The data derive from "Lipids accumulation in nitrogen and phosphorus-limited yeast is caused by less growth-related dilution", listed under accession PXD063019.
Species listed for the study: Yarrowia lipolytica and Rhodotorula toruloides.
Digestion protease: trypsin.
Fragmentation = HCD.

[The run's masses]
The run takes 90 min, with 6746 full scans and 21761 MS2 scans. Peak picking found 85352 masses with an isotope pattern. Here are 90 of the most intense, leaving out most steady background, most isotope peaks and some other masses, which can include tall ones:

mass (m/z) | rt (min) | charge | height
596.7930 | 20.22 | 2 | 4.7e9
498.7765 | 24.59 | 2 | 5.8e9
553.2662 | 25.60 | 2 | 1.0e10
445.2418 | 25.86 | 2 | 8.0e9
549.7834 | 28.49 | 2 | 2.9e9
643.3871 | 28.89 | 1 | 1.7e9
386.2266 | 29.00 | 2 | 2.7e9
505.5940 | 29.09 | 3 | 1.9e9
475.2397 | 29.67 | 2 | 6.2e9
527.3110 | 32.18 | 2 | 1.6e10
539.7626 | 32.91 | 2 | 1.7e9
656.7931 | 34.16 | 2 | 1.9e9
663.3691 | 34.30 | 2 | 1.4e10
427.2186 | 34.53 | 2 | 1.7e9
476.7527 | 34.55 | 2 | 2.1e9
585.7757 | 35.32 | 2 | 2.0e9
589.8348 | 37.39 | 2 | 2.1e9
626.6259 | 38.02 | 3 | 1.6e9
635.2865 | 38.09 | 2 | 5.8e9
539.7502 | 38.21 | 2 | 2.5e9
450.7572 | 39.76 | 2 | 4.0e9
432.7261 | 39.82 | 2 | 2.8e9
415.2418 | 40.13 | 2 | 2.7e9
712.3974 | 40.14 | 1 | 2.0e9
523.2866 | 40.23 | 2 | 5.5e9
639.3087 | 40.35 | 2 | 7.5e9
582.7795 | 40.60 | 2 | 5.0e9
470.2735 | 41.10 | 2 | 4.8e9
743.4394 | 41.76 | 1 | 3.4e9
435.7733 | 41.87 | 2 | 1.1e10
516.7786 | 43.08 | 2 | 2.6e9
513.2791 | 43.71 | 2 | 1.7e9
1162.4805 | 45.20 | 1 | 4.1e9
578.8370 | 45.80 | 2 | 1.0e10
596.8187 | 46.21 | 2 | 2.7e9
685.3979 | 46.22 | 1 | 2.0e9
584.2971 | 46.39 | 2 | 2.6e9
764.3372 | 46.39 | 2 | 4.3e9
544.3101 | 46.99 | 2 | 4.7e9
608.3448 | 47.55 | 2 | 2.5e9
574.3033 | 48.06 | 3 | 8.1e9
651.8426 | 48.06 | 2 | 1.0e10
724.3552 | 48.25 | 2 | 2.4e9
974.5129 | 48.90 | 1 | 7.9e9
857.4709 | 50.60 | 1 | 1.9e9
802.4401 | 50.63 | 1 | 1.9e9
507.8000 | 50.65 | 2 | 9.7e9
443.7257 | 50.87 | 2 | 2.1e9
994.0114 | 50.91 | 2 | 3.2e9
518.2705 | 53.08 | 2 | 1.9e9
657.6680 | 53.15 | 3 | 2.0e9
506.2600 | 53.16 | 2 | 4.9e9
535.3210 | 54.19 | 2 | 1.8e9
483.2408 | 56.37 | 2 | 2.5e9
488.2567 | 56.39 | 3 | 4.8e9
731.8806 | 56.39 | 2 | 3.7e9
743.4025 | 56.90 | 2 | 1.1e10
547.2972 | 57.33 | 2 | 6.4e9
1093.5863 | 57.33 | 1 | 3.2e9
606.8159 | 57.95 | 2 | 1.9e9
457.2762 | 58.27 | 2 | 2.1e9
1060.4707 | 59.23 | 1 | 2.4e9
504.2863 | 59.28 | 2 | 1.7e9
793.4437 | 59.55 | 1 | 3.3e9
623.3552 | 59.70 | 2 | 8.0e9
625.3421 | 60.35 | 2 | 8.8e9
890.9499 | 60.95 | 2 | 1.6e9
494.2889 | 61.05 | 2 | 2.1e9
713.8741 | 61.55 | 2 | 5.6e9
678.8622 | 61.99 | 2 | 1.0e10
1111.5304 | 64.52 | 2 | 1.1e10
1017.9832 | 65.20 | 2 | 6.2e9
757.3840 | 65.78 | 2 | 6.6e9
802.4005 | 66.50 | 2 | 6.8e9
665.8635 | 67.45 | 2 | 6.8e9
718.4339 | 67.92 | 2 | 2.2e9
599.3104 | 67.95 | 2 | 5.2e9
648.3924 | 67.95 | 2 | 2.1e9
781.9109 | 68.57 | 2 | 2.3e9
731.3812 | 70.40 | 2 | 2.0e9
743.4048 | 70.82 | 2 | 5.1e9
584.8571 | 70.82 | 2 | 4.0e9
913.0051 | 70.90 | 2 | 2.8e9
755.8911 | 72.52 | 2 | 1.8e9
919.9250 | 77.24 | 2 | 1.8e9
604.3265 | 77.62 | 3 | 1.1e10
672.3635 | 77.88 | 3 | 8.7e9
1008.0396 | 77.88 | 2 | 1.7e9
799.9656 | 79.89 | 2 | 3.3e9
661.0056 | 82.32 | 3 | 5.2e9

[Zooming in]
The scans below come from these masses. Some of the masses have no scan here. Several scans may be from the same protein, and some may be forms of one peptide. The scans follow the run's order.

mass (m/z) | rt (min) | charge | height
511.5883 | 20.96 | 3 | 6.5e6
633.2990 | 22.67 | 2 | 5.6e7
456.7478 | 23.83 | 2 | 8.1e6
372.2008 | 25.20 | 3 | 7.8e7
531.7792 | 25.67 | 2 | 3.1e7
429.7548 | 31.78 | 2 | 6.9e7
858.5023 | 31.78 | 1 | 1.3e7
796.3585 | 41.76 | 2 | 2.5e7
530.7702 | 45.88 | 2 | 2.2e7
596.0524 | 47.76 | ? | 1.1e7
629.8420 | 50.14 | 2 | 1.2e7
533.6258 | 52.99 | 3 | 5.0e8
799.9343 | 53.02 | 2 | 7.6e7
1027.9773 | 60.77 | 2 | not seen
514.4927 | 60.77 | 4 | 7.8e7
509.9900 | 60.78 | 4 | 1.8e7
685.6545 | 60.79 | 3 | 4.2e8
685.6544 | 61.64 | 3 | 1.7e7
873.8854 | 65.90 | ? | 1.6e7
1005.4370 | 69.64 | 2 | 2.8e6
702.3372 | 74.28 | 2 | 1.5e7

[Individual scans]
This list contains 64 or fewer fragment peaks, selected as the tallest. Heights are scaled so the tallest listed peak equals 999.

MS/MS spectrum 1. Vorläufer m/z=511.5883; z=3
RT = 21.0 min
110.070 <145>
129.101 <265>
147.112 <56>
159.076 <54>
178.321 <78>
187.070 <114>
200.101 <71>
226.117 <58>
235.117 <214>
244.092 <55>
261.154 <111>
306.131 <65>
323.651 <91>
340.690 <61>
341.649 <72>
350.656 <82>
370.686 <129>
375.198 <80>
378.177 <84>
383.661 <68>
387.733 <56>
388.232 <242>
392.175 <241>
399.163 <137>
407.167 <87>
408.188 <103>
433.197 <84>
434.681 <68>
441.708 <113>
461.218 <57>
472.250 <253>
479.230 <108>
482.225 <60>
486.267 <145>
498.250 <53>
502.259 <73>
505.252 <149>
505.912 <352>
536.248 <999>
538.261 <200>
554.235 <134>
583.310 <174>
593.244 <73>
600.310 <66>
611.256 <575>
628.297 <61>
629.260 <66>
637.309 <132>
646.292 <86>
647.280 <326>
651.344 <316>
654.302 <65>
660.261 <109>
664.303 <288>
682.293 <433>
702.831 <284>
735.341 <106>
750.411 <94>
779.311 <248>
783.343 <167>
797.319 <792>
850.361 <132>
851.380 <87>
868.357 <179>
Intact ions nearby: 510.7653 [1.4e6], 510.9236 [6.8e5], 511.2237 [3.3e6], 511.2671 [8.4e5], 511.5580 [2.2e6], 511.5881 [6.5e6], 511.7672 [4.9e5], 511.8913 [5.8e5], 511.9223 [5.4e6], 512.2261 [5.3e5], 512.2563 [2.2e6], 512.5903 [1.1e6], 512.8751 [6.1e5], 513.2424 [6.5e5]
Peak assignments: y1 (147.112), y2 (261.154), y4 (375.198), y5 (538.261), y6 (651.344), y7 (750.411), y11 2+ (637.309), y12 2+ (702.831), b6 (783.343), b6 2+ (392.175), b7 2+ (441.708), b8 2+ (498.250), y1-H2O (129.101), b5-NH3 (629.260), b6-NH3 2+ (383.661), b7-NH3 2+ (433.197), precursor-NH3 3+ (505.912), immonium H (110.070)
Best candidate: KMEEQHVIYGGNK (0.99)
From: Alpha-1,2-mannosyltransferase (FGENESH: predicted gene_13.21, A0A0K3CPF5)

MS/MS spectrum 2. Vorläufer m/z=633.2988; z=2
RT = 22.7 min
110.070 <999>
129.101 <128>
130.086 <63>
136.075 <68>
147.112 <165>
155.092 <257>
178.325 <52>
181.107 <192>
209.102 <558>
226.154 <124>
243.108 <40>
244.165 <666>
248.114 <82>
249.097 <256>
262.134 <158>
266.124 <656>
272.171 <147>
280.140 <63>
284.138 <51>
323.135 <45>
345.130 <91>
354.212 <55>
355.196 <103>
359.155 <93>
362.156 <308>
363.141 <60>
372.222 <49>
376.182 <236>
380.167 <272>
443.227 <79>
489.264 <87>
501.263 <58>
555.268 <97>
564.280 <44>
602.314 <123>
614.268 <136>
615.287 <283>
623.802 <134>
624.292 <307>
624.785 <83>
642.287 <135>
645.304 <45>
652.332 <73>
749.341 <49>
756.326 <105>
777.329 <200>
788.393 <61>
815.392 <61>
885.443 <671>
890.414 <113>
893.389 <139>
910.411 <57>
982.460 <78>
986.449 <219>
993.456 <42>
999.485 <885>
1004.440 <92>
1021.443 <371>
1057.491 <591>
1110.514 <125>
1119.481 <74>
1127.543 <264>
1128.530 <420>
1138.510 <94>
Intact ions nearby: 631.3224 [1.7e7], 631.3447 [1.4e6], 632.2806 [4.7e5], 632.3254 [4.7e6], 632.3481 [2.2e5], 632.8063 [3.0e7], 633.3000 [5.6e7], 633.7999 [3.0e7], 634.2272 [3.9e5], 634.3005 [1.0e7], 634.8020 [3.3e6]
Peak assignments: y1 (147.112), y3 (376.182), y4 (489.264), y5 (652.332), y6 (815.392), y8 (986.449), y9 (1057.491), y10 (1128.530), b2 (209.102), b3 (280.140), b6 (614.268), b7 (777.329), b8 (890.414), b10 (1119.481), y1-H2O (129.101), y1-NH3 (130.086), y3-NH3 (359.155), y10-H2O (1110.514), b7-H2O 2+ (380.167), a2 (181.107), precursor-H2O 2+ (624.292), precursor-NH3 2+ (624.785), internal AGN (243.108), immonium H (110.070), immonium Y (136.075)
Best candidate: HAAGNYYINDK (0.99)
From: Multifunctional fusion protein (FGENESH: predicted gene_1.180, A0A0K3C438)

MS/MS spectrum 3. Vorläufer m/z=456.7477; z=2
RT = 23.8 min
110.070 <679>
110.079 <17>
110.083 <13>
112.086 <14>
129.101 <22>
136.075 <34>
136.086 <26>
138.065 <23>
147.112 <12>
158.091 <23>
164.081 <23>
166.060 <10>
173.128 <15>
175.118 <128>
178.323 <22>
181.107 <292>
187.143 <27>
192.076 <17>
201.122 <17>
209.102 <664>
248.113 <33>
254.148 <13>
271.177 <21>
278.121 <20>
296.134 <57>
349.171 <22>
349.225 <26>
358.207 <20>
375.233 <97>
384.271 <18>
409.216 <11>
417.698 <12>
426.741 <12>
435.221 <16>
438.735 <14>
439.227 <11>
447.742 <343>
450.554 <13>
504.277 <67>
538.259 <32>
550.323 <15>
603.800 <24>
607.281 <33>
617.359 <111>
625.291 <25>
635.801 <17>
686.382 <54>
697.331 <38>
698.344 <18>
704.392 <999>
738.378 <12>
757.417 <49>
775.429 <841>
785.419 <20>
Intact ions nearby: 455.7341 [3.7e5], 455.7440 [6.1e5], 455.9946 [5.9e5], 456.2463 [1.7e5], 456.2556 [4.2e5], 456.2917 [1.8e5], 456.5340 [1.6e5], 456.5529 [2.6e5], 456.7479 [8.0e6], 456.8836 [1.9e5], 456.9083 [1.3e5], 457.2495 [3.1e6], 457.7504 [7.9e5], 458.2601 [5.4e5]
Peak assignments: y1 (175.118), y3 (375.233), y4 (504.277), y5 (617.359), y6 (704.392), y7 (775.429), b2 (209.102), b3 (296.134), b4 (409.216), b5 (538.259), b6 (625.291), b7 (738.378), y1-NH3 (158.091), y2-NH3 (271.177), y3-NH3 (358.207), y6-H2O (686.382), y7-H2O (757.417), b3-H2O (278.121), b6-H2O (607.281), a2 (181.107), precursor-H2O 2+ (447.742), internal SI-CO (173.128), internal SI (201.122), immonium H (110.070), immonium R-NH3 (112.086)
Best candidate: HASIESLR (0.65) / HASLESLR (0.35)
From: Alpha-1,2-mannosyltransferase (FGENESH: predicted gene_13.21, A0A0K3CPF5)

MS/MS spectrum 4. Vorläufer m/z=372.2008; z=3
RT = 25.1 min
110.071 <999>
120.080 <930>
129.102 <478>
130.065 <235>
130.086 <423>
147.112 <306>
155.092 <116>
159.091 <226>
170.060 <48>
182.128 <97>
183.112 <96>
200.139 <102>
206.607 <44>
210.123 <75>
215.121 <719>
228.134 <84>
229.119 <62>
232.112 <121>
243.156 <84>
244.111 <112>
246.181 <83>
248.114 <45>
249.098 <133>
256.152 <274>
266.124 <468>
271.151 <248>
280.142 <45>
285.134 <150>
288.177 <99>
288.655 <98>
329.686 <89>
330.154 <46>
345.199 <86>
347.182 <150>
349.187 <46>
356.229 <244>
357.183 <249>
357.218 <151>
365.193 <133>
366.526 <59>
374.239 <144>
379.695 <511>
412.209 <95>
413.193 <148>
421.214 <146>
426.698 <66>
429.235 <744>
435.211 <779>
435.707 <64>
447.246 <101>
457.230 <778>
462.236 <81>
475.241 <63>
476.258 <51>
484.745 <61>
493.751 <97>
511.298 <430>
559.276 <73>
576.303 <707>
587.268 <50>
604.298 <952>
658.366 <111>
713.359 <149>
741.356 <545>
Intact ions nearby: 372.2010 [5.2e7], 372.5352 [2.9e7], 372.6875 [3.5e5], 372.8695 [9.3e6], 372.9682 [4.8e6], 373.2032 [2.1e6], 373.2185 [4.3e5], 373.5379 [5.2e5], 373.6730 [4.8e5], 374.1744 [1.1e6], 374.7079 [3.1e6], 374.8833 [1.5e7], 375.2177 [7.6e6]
Peak assignments: y1 (147.112), y2 (246.181), y3 (374.239), y4 (511.298), y4 2+ (256.152), y5 (658.366), y5 2+ (329.686), b3 (271.151), b4 (457.230), b4 2+ (229.119), b5 (604.298), b6 (741.356), b7 2+ (435.211), b8 2+ (484.745), y1-H2O (129.102), y1-NH3 (130.086), y3-H2O (356.229), b5-NH3 (587.268), b7-NH3 2+ (426.698), a3 (243.156), a4 (429.235), a5 (576.303), a6 (713.359), precursor-NH3 3+ (366.526), internal QV-CO (200.139), internal QV (228.134), internal HQ (266.124), internal FH (285.134), internal HQV (365.193), internal FHQ (413.193), immonium H (110.071), immonium F (120.080), immonium W (159.091)
Best candidate: RGGWFHQVK (0.99)
From: Ubiquitin-activating enzyme E1 1 (FGENESH: predicted gene_2.686, A0A0K3CEN8)

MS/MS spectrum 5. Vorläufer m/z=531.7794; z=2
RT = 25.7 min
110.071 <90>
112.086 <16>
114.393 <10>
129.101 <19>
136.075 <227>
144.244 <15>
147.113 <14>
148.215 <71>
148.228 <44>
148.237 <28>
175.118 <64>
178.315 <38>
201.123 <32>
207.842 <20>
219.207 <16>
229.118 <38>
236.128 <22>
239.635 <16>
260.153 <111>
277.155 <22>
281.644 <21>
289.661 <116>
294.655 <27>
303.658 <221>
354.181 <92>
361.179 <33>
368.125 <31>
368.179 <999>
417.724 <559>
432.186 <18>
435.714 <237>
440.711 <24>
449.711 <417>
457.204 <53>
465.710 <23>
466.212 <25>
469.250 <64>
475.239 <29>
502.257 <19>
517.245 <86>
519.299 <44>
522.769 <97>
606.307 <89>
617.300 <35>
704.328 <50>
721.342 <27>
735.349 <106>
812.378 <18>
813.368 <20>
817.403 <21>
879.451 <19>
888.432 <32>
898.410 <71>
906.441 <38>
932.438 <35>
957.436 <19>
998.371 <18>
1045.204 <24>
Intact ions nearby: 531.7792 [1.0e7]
Peak assignments: no assignments
Best candidate: no confident match

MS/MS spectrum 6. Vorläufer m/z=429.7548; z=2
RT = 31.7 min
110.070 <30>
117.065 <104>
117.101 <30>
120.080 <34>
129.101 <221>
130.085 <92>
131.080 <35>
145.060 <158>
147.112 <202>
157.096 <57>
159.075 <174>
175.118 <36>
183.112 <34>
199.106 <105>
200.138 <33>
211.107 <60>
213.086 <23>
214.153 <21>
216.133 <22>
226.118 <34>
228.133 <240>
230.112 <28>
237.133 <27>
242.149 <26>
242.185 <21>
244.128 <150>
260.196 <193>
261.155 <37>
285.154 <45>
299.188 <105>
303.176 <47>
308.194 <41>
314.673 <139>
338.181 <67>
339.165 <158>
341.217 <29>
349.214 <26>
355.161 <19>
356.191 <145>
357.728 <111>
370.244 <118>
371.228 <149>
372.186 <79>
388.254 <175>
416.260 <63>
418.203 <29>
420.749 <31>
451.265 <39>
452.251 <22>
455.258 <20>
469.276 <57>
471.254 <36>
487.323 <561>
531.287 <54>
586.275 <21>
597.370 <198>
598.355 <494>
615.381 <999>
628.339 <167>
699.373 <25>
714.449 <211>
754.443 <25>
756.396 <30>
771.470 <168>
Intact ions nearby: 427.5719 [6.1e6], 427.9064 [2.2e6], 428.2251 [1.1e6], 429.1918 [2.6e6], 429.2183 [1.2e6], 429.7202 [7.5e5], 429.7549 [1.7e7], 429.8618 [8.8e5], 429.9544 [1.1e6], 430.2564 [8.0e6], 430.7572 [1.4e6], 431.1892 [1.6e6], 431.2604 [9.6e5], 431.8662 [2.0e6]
Peak assignments: y1 (147.112), y2 (260.196), y3 (388.254), y4 (487.323), y5 (615.381), y5 2+ (308.194), y6 (714.449), y6 2+ (357.728), y7 (771.470), b2 (145.060), b3 (244.128), b4 (372.186), b5 (471.254), y1-H2O (129.101), y1-NH3 (130.085), y2-H2O (242.185), y3-H2O (370.244), y3-NH3 (371.228), y5-NH3 (598.355), y6-NH3 2+ (349.214), y7-NH3 (754.443), b3-H2O (226.118), b4-NH3 (355.161), a2 (117.065), a3 (216.133), precursor-H2O 2+ (420.749), internal GV (157.096), internal VQ-CO (200.138), internal QI-CO (214.153), internal VQ (228.133), internal QI (242.149), internal GVQ (285.154), internal VQI (341.217), internal QVQ (356.191), internal VQVQ (455.258), internal QVQI (469.276)
Best candidate: SGVQVQIK (0.99)
From: Ubiquitin-activating enzyme E1 1 (FGENESH: predicted gene_2.686, A0A0K3CEN8)

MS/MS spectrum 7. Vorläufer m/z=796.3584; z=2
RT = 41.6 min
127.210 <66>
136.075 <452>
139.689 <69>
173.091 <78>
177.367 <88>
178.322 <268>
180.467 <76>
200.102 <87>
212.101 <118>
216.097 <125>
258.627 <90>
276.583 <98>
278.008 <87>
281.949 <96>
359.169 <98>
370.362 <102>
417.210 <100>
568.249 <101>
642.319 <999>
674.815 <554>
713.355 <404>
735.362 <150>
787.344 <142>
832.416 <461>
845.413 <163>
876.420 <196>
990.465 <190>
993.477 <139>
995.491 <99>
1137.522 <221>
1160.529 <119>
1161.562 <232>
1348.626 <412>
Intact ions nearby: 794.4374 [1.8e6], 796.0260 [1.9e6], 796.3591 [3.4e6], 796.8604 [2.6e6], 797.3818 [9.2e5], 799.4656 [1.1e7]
Peak assignments: y6 (642.319), y7 (713.355), y8 (876.420), y9 (990.465), y10 (1137.522), y12 (1348.626), y12 2+ (674.815), a2 (216.097), internal PN (212.101), internal PNF (359.169), immonium Y (136.075)
Best candidate: NEPNFNYAPGSPER (0.90)
From: Multifunctional fusion protein (FGENESH: predicted gene_1.180, A0A0K3C438)

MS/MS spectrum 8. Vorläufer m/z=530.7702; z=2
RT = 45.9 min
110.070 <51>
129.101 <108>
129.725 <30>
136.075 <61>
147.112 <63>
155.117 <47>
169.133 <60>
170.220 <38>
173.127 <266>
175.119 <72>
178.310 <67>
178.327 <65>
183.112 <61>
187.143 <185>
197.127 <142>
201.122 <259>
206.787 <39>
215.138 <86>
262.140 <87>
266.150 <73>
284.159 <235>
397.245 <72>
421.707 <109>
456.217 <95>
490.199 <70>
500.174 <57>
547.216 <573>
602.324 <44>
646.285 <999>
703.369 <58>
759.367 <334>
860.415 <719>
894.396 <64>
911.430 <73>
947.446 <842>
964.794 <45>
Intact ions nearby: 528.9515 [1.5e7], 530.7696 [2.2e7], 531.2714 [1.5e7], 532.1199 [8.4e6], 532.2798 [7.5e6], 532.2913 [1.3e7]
Peak assignments: y1 (147.112), y2 (262.140), y3 (490.199), y4 (547.216), y5 (646.285), y6 (759.367), y7 (860.415), y8 (947.446), b2 (201.122), y1-H2O (129.101), y7-H2O 2+ (421.707), b2-H2O (183.112), b3-H2O (284.159), b4-H2O (397.245), a2 (173.127), internal TI-CO (187.143), internal TI-H2O (197.127), internal TI (215.138)
Best candidate: ISTIVGC(+125.05)DK (0.99)
From: ABC transporter (AAT19DRAFT_8693, A0A2T0AHY5)

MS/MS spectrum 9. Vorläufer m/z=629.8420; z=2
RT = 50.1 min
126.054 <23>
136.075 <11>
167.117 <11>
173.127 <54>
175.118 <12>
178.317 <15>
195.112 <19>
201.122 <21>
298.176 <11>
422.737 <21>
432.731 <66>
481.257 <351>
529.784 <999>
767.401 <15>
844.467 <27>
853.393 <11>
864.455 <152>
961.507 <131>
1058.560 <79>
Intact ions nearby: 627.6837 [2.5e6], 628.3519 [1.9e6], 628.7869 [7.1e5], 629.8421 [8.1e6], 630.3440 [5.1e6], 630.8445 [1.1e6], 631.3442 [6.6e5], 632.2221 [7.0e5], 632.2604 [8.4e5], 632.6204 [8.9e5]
Peak assignments: y1 (175.118), y7 (767.401), y8 (864.455), y8 2+ (432.731), y9 (961.507), y9 2+ (481.257), y10 (1058.560), y10 2+ (529.784), b2 (201.122), b3 (298.176), a2 (173.127), internal PP-CO (167.117), internal PP (195.112), immonium Y (136.075)
Best candidate: SLPPPSTLAGYR (0.90)
From: Ubiquitin-activating enzyme E1 1 (FGENESH: predicted gene_2.686, A0A0K3CEN8)

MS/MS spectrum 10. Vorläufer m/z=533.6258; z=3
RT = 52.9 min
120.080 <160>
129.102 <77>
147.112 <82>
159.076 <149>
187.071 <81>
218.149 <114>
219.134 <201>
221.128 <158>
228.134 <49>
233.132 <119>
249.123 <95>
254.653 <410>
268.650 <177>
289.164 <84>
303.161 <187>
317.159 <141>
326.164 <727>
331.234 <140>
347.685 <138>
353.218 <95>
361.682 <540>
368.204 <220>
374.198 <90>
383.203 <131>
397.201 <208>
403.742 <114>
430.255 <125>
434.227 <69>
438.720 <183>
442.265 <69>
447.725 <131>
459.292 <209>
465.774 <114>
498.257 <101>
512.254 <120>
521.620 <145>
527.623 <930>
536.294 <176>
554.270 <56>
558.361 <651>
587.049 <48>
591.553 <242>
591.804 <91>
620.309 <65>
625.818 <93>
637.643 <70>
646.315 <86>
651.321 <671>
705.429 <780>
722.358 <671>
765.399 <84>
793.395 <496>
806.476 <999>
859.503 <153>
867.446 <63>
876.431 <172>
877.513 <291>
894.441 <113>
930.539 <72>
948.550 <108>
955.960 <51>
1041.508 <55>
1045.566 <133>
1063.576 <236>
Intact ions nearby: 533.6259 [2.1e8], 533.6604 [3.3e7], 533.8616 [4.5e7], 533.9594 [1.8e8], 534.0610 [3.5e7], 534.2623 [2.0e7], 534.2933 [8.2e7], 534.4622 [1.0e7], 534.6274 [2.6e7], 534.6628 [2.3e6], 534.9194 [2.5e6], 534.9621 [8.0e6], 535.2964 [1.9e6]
Peak assignments: y1 (147.112), y2 (218.149), y3 (331.234), y4 (459.292), y5 (558.361), y6 (705.429), y6 2+ (353.218), y7 (806.476), y7 2+ (403.742), y8 (877.513), y9 (948.550), y10 (1063.576), b3 (368.204), b4 2+ (233.132), b5 (536.294), b5 2+ (268.650), b6 (651.321), b6 2+ (326.164), b7 (722.358), b7 2+ (361.682), b8 (793.395), b8 2+ (397.201), b9 (894.441), b9 2+ (447.725), b10 (1041.508), y1-H2O (129.102), y4-NH3 (442.265), y8-H2O (859.503), y8-H2O 2+ (430.255), y9-H2O (930.539), y9-H2O 2+ (465.774), y10-H2O (1045.566), b6-H2O 2+ (317.159), b9-H2O (876.431), b9-H2O 2+ (438.720), b10-H2O 2+ (512.254), b12-H2O 2+ (625.818), a8 (765.399), precursor-H2O 3+ (527.623), internal AD-CO (159.076), internal AD (187.071), internal TF-CO (221.128), internal VQ (228.134), internal TF (249.123), immonium F (120.080)
Best candidate: PRNPADAATFVQLAK (0.99)
From: Ubiquitin-activating enzyme E1 1 (FGENESH: predicted gene_2.686, A0A0K3CEN8)

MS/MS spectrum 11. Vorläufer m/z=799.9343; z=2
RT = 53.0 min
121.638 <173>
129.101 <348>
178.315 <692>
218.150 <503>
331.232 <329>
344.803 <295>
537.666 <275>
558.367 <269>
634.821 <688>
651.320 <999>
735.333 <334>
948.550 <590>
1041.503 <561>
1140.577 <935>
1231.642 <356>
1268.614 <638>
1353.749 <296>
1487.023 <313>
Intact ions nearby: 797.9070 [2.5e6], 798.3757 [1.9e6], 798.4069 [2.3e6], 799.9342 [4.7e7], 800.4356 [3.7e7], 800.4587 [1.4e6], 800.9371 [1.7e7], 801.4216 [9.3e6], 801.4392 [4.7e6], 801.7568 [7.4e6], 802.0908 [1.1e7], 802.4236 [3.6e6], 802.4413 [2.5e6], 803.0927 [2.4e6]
The same neutral mass as scan 10, in a different charge state and at about the same time. Recurring here: that scan's b6, b10, y2, y3 and y9.
Peak assignments: y2 (218.150), y3 (331.232), y9 (948.550), b6 (651.320), b10 (1041.503), b11 (1140.577), b12 2+ (634.821), y1-H2O (129.101)
Best candidate: PRNPADAATFVQLAK (0.90)
From: Ubiquitin-activating enzyme E1 1 (FGENESH: predicted gene_2.686, A0A0K3CEN8)

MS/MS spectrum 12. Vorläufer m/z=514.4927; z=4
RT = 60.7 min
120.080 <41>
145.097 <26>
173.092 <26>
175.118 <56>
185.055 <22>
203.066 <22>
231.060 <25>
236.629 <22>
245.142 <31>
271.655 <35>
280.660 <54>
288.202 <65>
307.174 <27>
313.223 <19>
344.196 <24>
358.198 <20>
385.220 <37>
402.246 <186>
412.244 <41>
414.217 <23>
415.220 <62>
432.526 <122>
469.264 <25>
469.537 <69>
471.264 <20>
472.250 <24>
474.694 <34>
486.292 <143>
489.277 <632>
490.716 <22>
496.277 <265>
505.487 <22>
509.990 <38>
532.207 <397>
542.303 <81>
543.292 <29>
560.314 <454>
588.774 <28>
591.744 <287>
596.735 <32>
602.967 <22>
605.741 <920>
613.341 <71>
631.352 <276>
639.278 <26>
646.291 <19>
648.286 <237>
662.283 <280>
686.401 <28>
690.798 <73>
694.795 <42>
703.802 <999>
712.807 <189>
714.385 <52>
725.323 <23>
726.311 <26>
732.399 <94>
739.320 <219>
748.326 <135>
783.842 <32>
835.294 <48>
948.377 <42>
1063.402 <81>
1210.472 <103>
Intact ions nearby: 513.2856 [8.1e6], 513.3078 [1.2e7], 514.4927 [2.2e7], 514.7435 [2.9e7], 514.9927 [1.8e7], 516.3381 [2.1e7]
Peak assignments: y1 (175.118), y2 (288.202), y3 (402.246), y4 (489.277), y4 2+ (245.142), y5 (560.314), y5 2+ (280.660), y6 (631.352), y7 (732.399), b2 (231.060), b7 (835.294), b8 (948.377), b8 2+ (474.694), b9 (1063.402), b9 2+ (532.207), b10 (1210.472), b10 2+ (605.741), b11 2+ (662.283), b12 2+ (712.807), b13 2+ (748.326), b14 2+ (783.842), y3-NH3 (385.220), y4-H2O (471.264), y4-NH3 (472.250), y4-NH3 2+ (236.629), y5-H2O (542.303), y5-NH3 (543.292), y5-H2O 2+ (271.655), y6-H2O (613.341), y6-H2O 2+ (307.174), y7-H2O (714.385), b10-H2O 2+ (596.735), b12-H2O 2+ (703.802), b13-H2O 2+ (739.320), a2 (203.066), precursor-H2O 4+ (509.990), internal TA-CO (145.097), internal TA (173.092), immonium F (120.080)
Best candidate: DDDTNHHIDFITAASNLR (0.99)
From: Ubiquitin-activating enzyme E1 1 (FGENESH: predicted gene_2.686, A0A0K3CEN8)

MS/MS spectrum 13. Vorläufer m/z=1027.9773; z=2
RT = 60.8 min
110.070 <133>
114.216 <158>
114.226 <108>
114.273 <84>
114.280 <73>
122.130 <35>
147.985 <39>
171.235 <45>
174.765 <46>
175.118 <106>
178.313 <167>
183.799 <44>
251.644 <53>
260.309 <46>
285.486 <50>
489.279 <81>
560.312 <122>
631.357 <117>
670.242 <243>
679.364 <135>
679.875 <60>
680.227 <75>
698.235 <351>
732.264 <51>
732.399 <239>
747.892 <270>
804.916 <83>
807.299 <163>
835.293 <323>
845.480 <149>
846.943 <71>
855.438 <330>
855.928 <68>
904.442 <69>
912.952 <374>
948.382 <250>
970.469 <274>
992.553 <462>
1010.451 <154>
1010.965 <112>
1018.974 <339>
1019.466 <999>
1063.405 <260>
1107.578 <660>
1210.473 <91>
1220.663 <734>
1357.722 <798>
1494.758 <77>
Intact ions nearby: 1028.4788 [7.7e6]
The same neutral mass as scan 12, at another charge and at about the same time. Recurring here: scan 12's b8, b9, b10, y1, y4, y5, y6 and y7.
Peak assignments: y1 (175.118), y4 (489.279), y5 (560.312), y6 (631.357), y7 (732.399), y8 (845.480), y9 (992.553), y10 (1107.578), y11 (1220.663), y12 (1357.722), y12 2+ (679.364), y13 2+ (747.892), y14 2+ (804.916), y15 2+ (855.438), y16 2+ (912.952), y17 2+ (970.469), b6 (698.235), b7 (835.293), b8 (948.382), b9 (1063.405), b10 (1210.473), y16-NH3 2+ (904.442), b6-H2O (680.227), a6 (670.242), a7 (807.299), precursor-H2O 2+ (1018.974), precursor-NH3 2+ (1019.466), immonium H (110.070)
Best candidate: DDDTNHHIDFITAASNLR (0.99)
From: Ubiquitin-activating enzyme E1 1 (FGENESH: predicted gene_2.686, A0A0K3CEN8)

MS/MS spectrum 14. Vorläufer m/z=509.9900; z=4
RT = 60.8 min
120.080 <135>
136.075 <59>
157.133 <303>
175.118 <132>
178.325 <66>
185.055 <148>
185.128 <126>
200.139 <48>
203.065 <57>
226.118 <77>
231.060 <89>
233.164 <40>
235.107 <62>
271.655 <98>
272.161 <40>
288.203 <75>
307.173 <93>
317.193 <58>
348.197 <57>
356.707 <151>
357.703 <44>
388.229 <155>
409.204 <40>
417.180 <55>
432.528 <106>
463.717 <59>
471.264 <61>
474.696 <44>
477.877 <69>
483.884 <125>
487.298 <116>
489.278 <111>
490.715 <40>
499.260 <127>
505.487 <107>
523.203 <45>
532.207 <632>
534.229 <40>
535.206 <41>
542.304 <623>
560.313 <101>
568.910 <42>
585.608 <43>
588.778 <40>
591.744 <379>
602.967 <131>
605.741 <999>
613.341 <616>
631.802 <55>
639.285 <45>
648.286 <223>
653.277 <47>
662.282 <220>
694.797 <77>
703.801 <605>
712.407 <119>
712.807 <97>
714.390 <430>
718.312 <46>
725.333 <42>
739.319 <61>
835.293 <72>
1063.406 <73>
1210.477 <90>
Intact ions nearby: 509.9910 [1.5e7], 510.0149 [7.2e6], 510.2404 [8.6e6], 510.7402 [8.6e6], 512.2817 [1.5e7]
Peak assignments: no assignments
Best candidate: not identified

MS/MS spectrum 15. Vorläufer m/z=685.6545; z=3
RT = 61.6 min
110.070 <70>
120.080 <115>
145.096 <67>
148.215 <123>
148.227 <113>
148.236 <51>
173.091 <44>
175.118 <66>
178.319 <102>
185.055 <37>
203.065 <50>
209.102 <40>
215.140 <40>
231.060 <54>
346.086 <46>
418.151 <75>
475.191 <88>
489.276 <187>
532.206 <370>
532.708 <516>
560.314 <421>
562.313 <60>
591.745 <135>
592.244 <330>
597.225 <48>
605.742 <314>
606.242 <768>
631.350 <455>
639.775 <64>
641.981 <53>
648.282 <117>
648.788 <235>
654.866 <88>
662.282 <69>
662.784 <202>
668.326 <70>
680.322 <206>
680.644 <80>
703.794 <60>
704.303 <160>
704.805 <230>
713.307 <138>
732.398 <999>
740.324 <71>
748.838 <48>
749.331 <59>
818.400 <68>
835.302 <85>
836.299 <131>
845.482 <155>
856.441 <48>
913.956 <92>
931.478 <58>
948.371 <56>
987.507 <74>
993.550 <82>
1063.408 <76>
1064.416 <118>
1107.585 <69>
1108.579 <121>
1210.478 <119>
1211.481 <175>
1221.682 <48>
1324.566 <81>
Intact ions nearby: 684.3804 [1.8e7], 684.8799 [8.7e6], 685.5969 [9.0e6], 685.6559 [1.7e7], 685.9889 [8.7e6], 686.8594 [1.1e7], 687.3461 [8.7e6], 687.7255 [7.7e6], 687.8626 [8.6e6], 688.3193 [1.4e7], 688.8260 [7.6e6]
The same neutral mass as scan 12, in a different charge state. Recurring here: scan 12's b10, b10 2+, b11 2+, y1, y4, y5, y6 and y7.
Peak assignments: y1 (175.118), y4 (489.276), y5 (560.314), y6 (631.350), y7 (732.398), y8 (845.482), y10 (1107.585), b2 (231.060), b3 (346.086), b7 (835.302), b7 2+ (418.151), b8 (948.371), b9 (1063.408), b9 2+ (532.206), b10 (1210.478), b10 2+ (605.742), b11 2+ (662.282), b10-NH3 2+ (597.225), b12-H2O 2+ (703.794), a2 (203.065), internal TA-CO (145.096), internal TA (173.091), internal IT (215.140), immonium H (110.070), immonium F (120.080), b10 isotope (1211.481)
Best candidate: DDDTNHHIDFITAASNLR (0.99)
From: Ubiquitin-activating enzyme E1 1 (FGENESH: predicted gene_2.686, A0A0K3CEN8)

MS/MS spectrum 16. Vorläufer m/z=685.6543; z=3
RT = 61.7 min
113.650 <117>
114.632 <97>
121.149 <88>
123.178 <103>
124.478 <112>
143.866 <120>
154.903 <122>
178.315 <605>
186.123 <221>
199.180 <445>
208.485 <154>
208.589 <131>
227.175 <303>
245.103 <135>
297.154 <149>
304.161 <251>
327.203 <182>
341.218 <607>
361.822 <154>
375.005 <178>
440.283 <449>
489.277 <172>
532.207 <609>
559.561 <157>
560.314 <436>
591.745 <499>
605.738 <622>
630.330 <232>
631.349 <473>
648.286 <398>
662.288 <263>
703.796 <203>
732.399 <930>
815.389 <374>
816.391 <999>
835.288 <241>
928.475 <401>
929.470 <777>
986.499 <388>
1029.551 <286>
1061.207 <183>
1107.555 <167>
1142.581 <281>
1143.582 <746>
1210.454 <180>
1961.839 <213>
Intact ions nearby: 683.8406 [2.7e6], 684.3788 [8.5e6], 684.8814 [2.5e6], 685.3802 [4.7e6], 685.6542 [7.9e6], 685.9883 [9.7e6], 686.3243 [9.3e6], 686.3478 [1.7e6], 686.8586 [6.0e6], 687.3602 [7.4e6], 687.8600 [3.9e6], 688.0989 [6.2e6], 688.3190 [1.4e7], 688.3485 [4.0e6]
The same precursor as scan 15 and at about the same time. The peaks in common include that scan's b9 2+, b10, b10 2+, b11 2+, y4, y5, y6 and y7.
Peak assignments: y4 (489.277), y5 (560.314), y6 (631.349), y7 (732.399), b7 (835.288), b9 2+ (532.207), b10 (1210.454), b10 2+ (605.738), b11 2+ (662.288), b12-H2O 2+ (703.796)
Best candidate: DDDTNHHIDFITAASNLR (0.90)
From: Ubiquitin-activating enzyme E1 1 (FGENESH: predicted gene_2.686, A0A0K3CEN8)

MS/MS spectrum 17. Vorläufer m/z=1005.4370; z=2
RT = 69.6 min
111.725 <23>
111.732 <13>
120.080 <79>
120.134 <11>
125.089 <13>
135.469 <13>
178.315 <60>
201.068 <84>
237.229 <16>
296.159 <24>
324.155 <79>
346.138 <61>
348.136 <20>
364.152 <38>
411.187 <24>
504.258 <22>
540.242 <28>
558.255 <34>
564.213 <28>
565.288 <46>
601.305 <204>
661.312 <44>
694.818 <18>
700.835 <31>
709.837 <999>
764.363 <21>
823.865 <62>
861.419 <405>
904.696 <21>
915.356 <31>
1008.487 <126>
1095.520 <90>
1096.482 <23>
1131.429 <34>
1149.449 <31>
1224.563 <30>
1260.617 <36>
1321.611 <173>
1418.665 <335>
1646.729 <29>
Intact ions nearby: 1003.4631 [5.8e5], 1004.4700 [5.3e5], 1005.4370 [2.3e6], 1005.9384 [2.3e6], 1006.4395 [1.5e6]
Peak assignments: y5 (601.305), y6 (764.363), y7 (861.419), y8 (1008.487), y9 (1095.520), y10 (1224.563), y11 (1321.611), y11 2+ (661.312), y12 (1418.665), y12 2+ (709.837), y13 (1646.729), y13 2+ (823.865), b3 (364.152), b7 (915.356), b9 (1149.449), y12-H2O 2+ (700.835), b3-H2O (346.138), internal PPE (324.155), internal PPES (411.187), internal PPESF (558.255), immonium F (120.080)
Best candidate: ESFC(+125.05)PPESFPYPSNQR (0.99)
From: Multifunctional fusion protein (FGENESH: predicted gene_1.180, A0A0K3C438)

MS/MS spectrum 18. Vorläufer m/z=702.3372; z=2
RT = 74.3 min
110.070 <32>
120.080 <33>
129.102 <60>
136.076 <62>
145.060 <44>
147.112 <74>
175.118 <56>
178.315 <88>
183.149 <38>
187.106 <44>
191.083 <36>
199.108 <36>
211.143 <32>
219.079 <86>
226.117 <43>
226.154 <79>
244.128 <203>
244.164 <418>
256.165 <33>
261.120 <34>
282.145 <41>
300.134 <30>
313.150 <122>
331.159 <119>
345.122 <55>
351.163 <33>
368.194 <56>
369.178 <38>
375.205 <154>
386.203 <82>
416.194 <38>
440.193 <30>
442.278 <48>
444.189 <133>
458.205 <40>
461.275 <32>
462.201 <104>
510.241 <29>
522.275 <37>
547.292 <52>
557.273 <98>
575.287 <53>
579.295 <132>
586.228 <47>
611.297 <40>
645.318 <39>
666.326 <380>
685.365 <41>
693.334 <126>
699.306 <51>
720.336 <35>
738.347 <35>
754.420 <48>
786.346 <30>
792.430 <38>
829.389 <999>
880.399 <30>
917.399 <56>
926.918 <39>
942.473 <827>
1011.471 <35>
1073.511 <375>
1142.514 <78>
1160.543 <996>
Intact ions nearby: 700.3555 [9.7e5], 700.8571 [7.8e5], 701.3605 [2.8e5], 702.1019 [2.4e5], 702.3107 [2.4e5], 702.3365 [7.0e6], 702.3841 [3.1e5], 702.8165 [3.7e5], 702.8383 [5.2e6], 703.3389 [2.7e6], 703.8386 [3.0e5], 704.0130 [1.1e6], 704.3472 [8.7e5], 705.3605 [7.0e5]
Peak assignments: y1 (147.112), y2 (244.164), y3 (375.205), y4 (522.275), y5 (579.295), y6 (666.326), y7 (829.389), y8 (942.473), y9 (1073.511), y10 (1160.543), b2 (145.060), b3 (244.128), b4 (331.159), b5 (462.201), b6 (575.287), b7 (738.347), y1-H2O (129.102), y2-H2O (226.154), b3-H2O (226.117), b4-H2O (313.150), b5-H2O (444.189), b6-H2O (557.273), b7-H2O (720.336), a6 (547.292), precursor-H2O 2+ (693.334), internal VS (187.106), internal SM-CO (191.083), internal SM (219.079), immonium F (120.080), immonium Y (136.076)
Best candidate: SGVSMLYSGFMPK (0.99)
From: Ubiquitin-activating enzyme E1 1 (FGENESH: predicted gene_2.686, A0A0K3CEN8)

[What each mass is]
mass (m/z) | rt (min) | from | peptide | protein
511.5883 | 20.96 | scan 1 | KMEEQHVIYGGNK | Alpha-1,2-mannosyltransferase (A0A0K3CPF5)
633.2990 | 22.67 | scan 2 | HAAGNYYINDK | Multifunctional fusion protein (A0A0K3C438)
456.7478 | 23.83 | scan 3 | HASIESLR (I or L uncertain) | Alpha-1,2-mannosyltransferase (A0A0K3CPF5)
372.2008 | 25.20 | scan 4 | RGGWFHQVK | Ubiquitin-activating enzyme E1 1 (A0A0K3CEN8)
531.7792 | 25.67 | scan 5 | unassigned | -
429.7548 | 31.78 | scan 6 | SGVQVQIK | Ubiquitin-activating enzyme E1 1 (A0A0K3CEN8)
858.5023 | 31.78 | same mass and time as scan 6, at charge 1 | SGVQVQIK | Ubiquitin-activating enzyme E1 1 (A0A0K3CEN8)
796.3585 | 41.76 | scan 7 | NEPNFNYAPGSPER | Multifunctional fusion protein (A0A0K3C438)
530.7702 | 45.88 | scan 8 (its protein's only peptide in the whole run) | ISTIVGC(+125.05)DK | ABC transporter (A0A2T0AHY5) (rests on one peptide)
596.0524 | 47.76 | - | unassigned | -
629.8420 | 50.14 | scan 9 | SLPPPSTLAGYR | Ubiquitin-activating enzyme E1 1 (A0A0K3CEN8)
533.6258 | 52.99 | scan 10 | PRNPADAATFVQLAK | Ubiquitin-activating enzyme E1 1 (A0A0K3CEN8)
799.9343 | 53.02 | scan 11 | PRNPADAATFVQLAK | Ubiquitin-activating enzyme E1 1 (A0A0K3CEN8)
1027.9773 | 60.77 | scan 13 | DDDTNHHIDFITAASNLR | Ubiquitin-activating enzyme E1 1 (A0A0K3CEN8)
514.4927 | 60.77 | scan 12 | DDDTNHHIDFITAASNLR | Ubiquitin-activating enzyme E1 1 (A0A0K3CEN8)
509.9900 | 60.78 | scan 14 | unassigned | -
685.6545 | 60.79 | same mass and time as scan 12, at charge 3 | DDDTNHHIDFITAASNLR | Ubiquitin-activating enzyme E1 1 (A0A0K3CEN8)
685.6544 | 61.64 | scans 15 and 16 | DDDTNHHIDFITAASNLR | Ubiquitin-activating enzyme E1 1 (A0A0K3CEN8)
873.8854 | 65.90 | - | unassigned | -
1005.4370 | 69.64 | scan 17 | ESFC(+125.05)PPESFPYPSNQR | Multifunctional fusion protein (A0A0K3C438)
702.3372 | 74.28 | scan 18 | SGVSMLYSGFMPK | Ubiquitin-activating enzyme E1 1 (A0A0K3CEN8)

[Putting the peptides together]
- Scans 1 and 3: 2 peptides of Alpha-1,2-mannosyltransferase (FGENESH: predicted gene_13.21, A0A0K3CPF5). These scans cover residues 40-47 and 180-192 of its 409 residues.
- Scans 2, 7 and 17: 3 peptides of Multifunctional fusion protein (FGENESH: predicted gene_1.180, A0A0K3C438). These scans cover residues 16-29, 489-499 and 539-554 of its 555 residues.
- Scans 4, 6, 9, 10, 11, 12, 13, 15, 16 and 18: 6 peptides of Ubiquitin-activating enzyme E1 1 (FGENESH: predicted gene_2.686, A0A0K3CEN8). These scans cover residues 254-262, 315-329, 765-772, 798-809, 818-835 and 956-968 of its 1023 residues.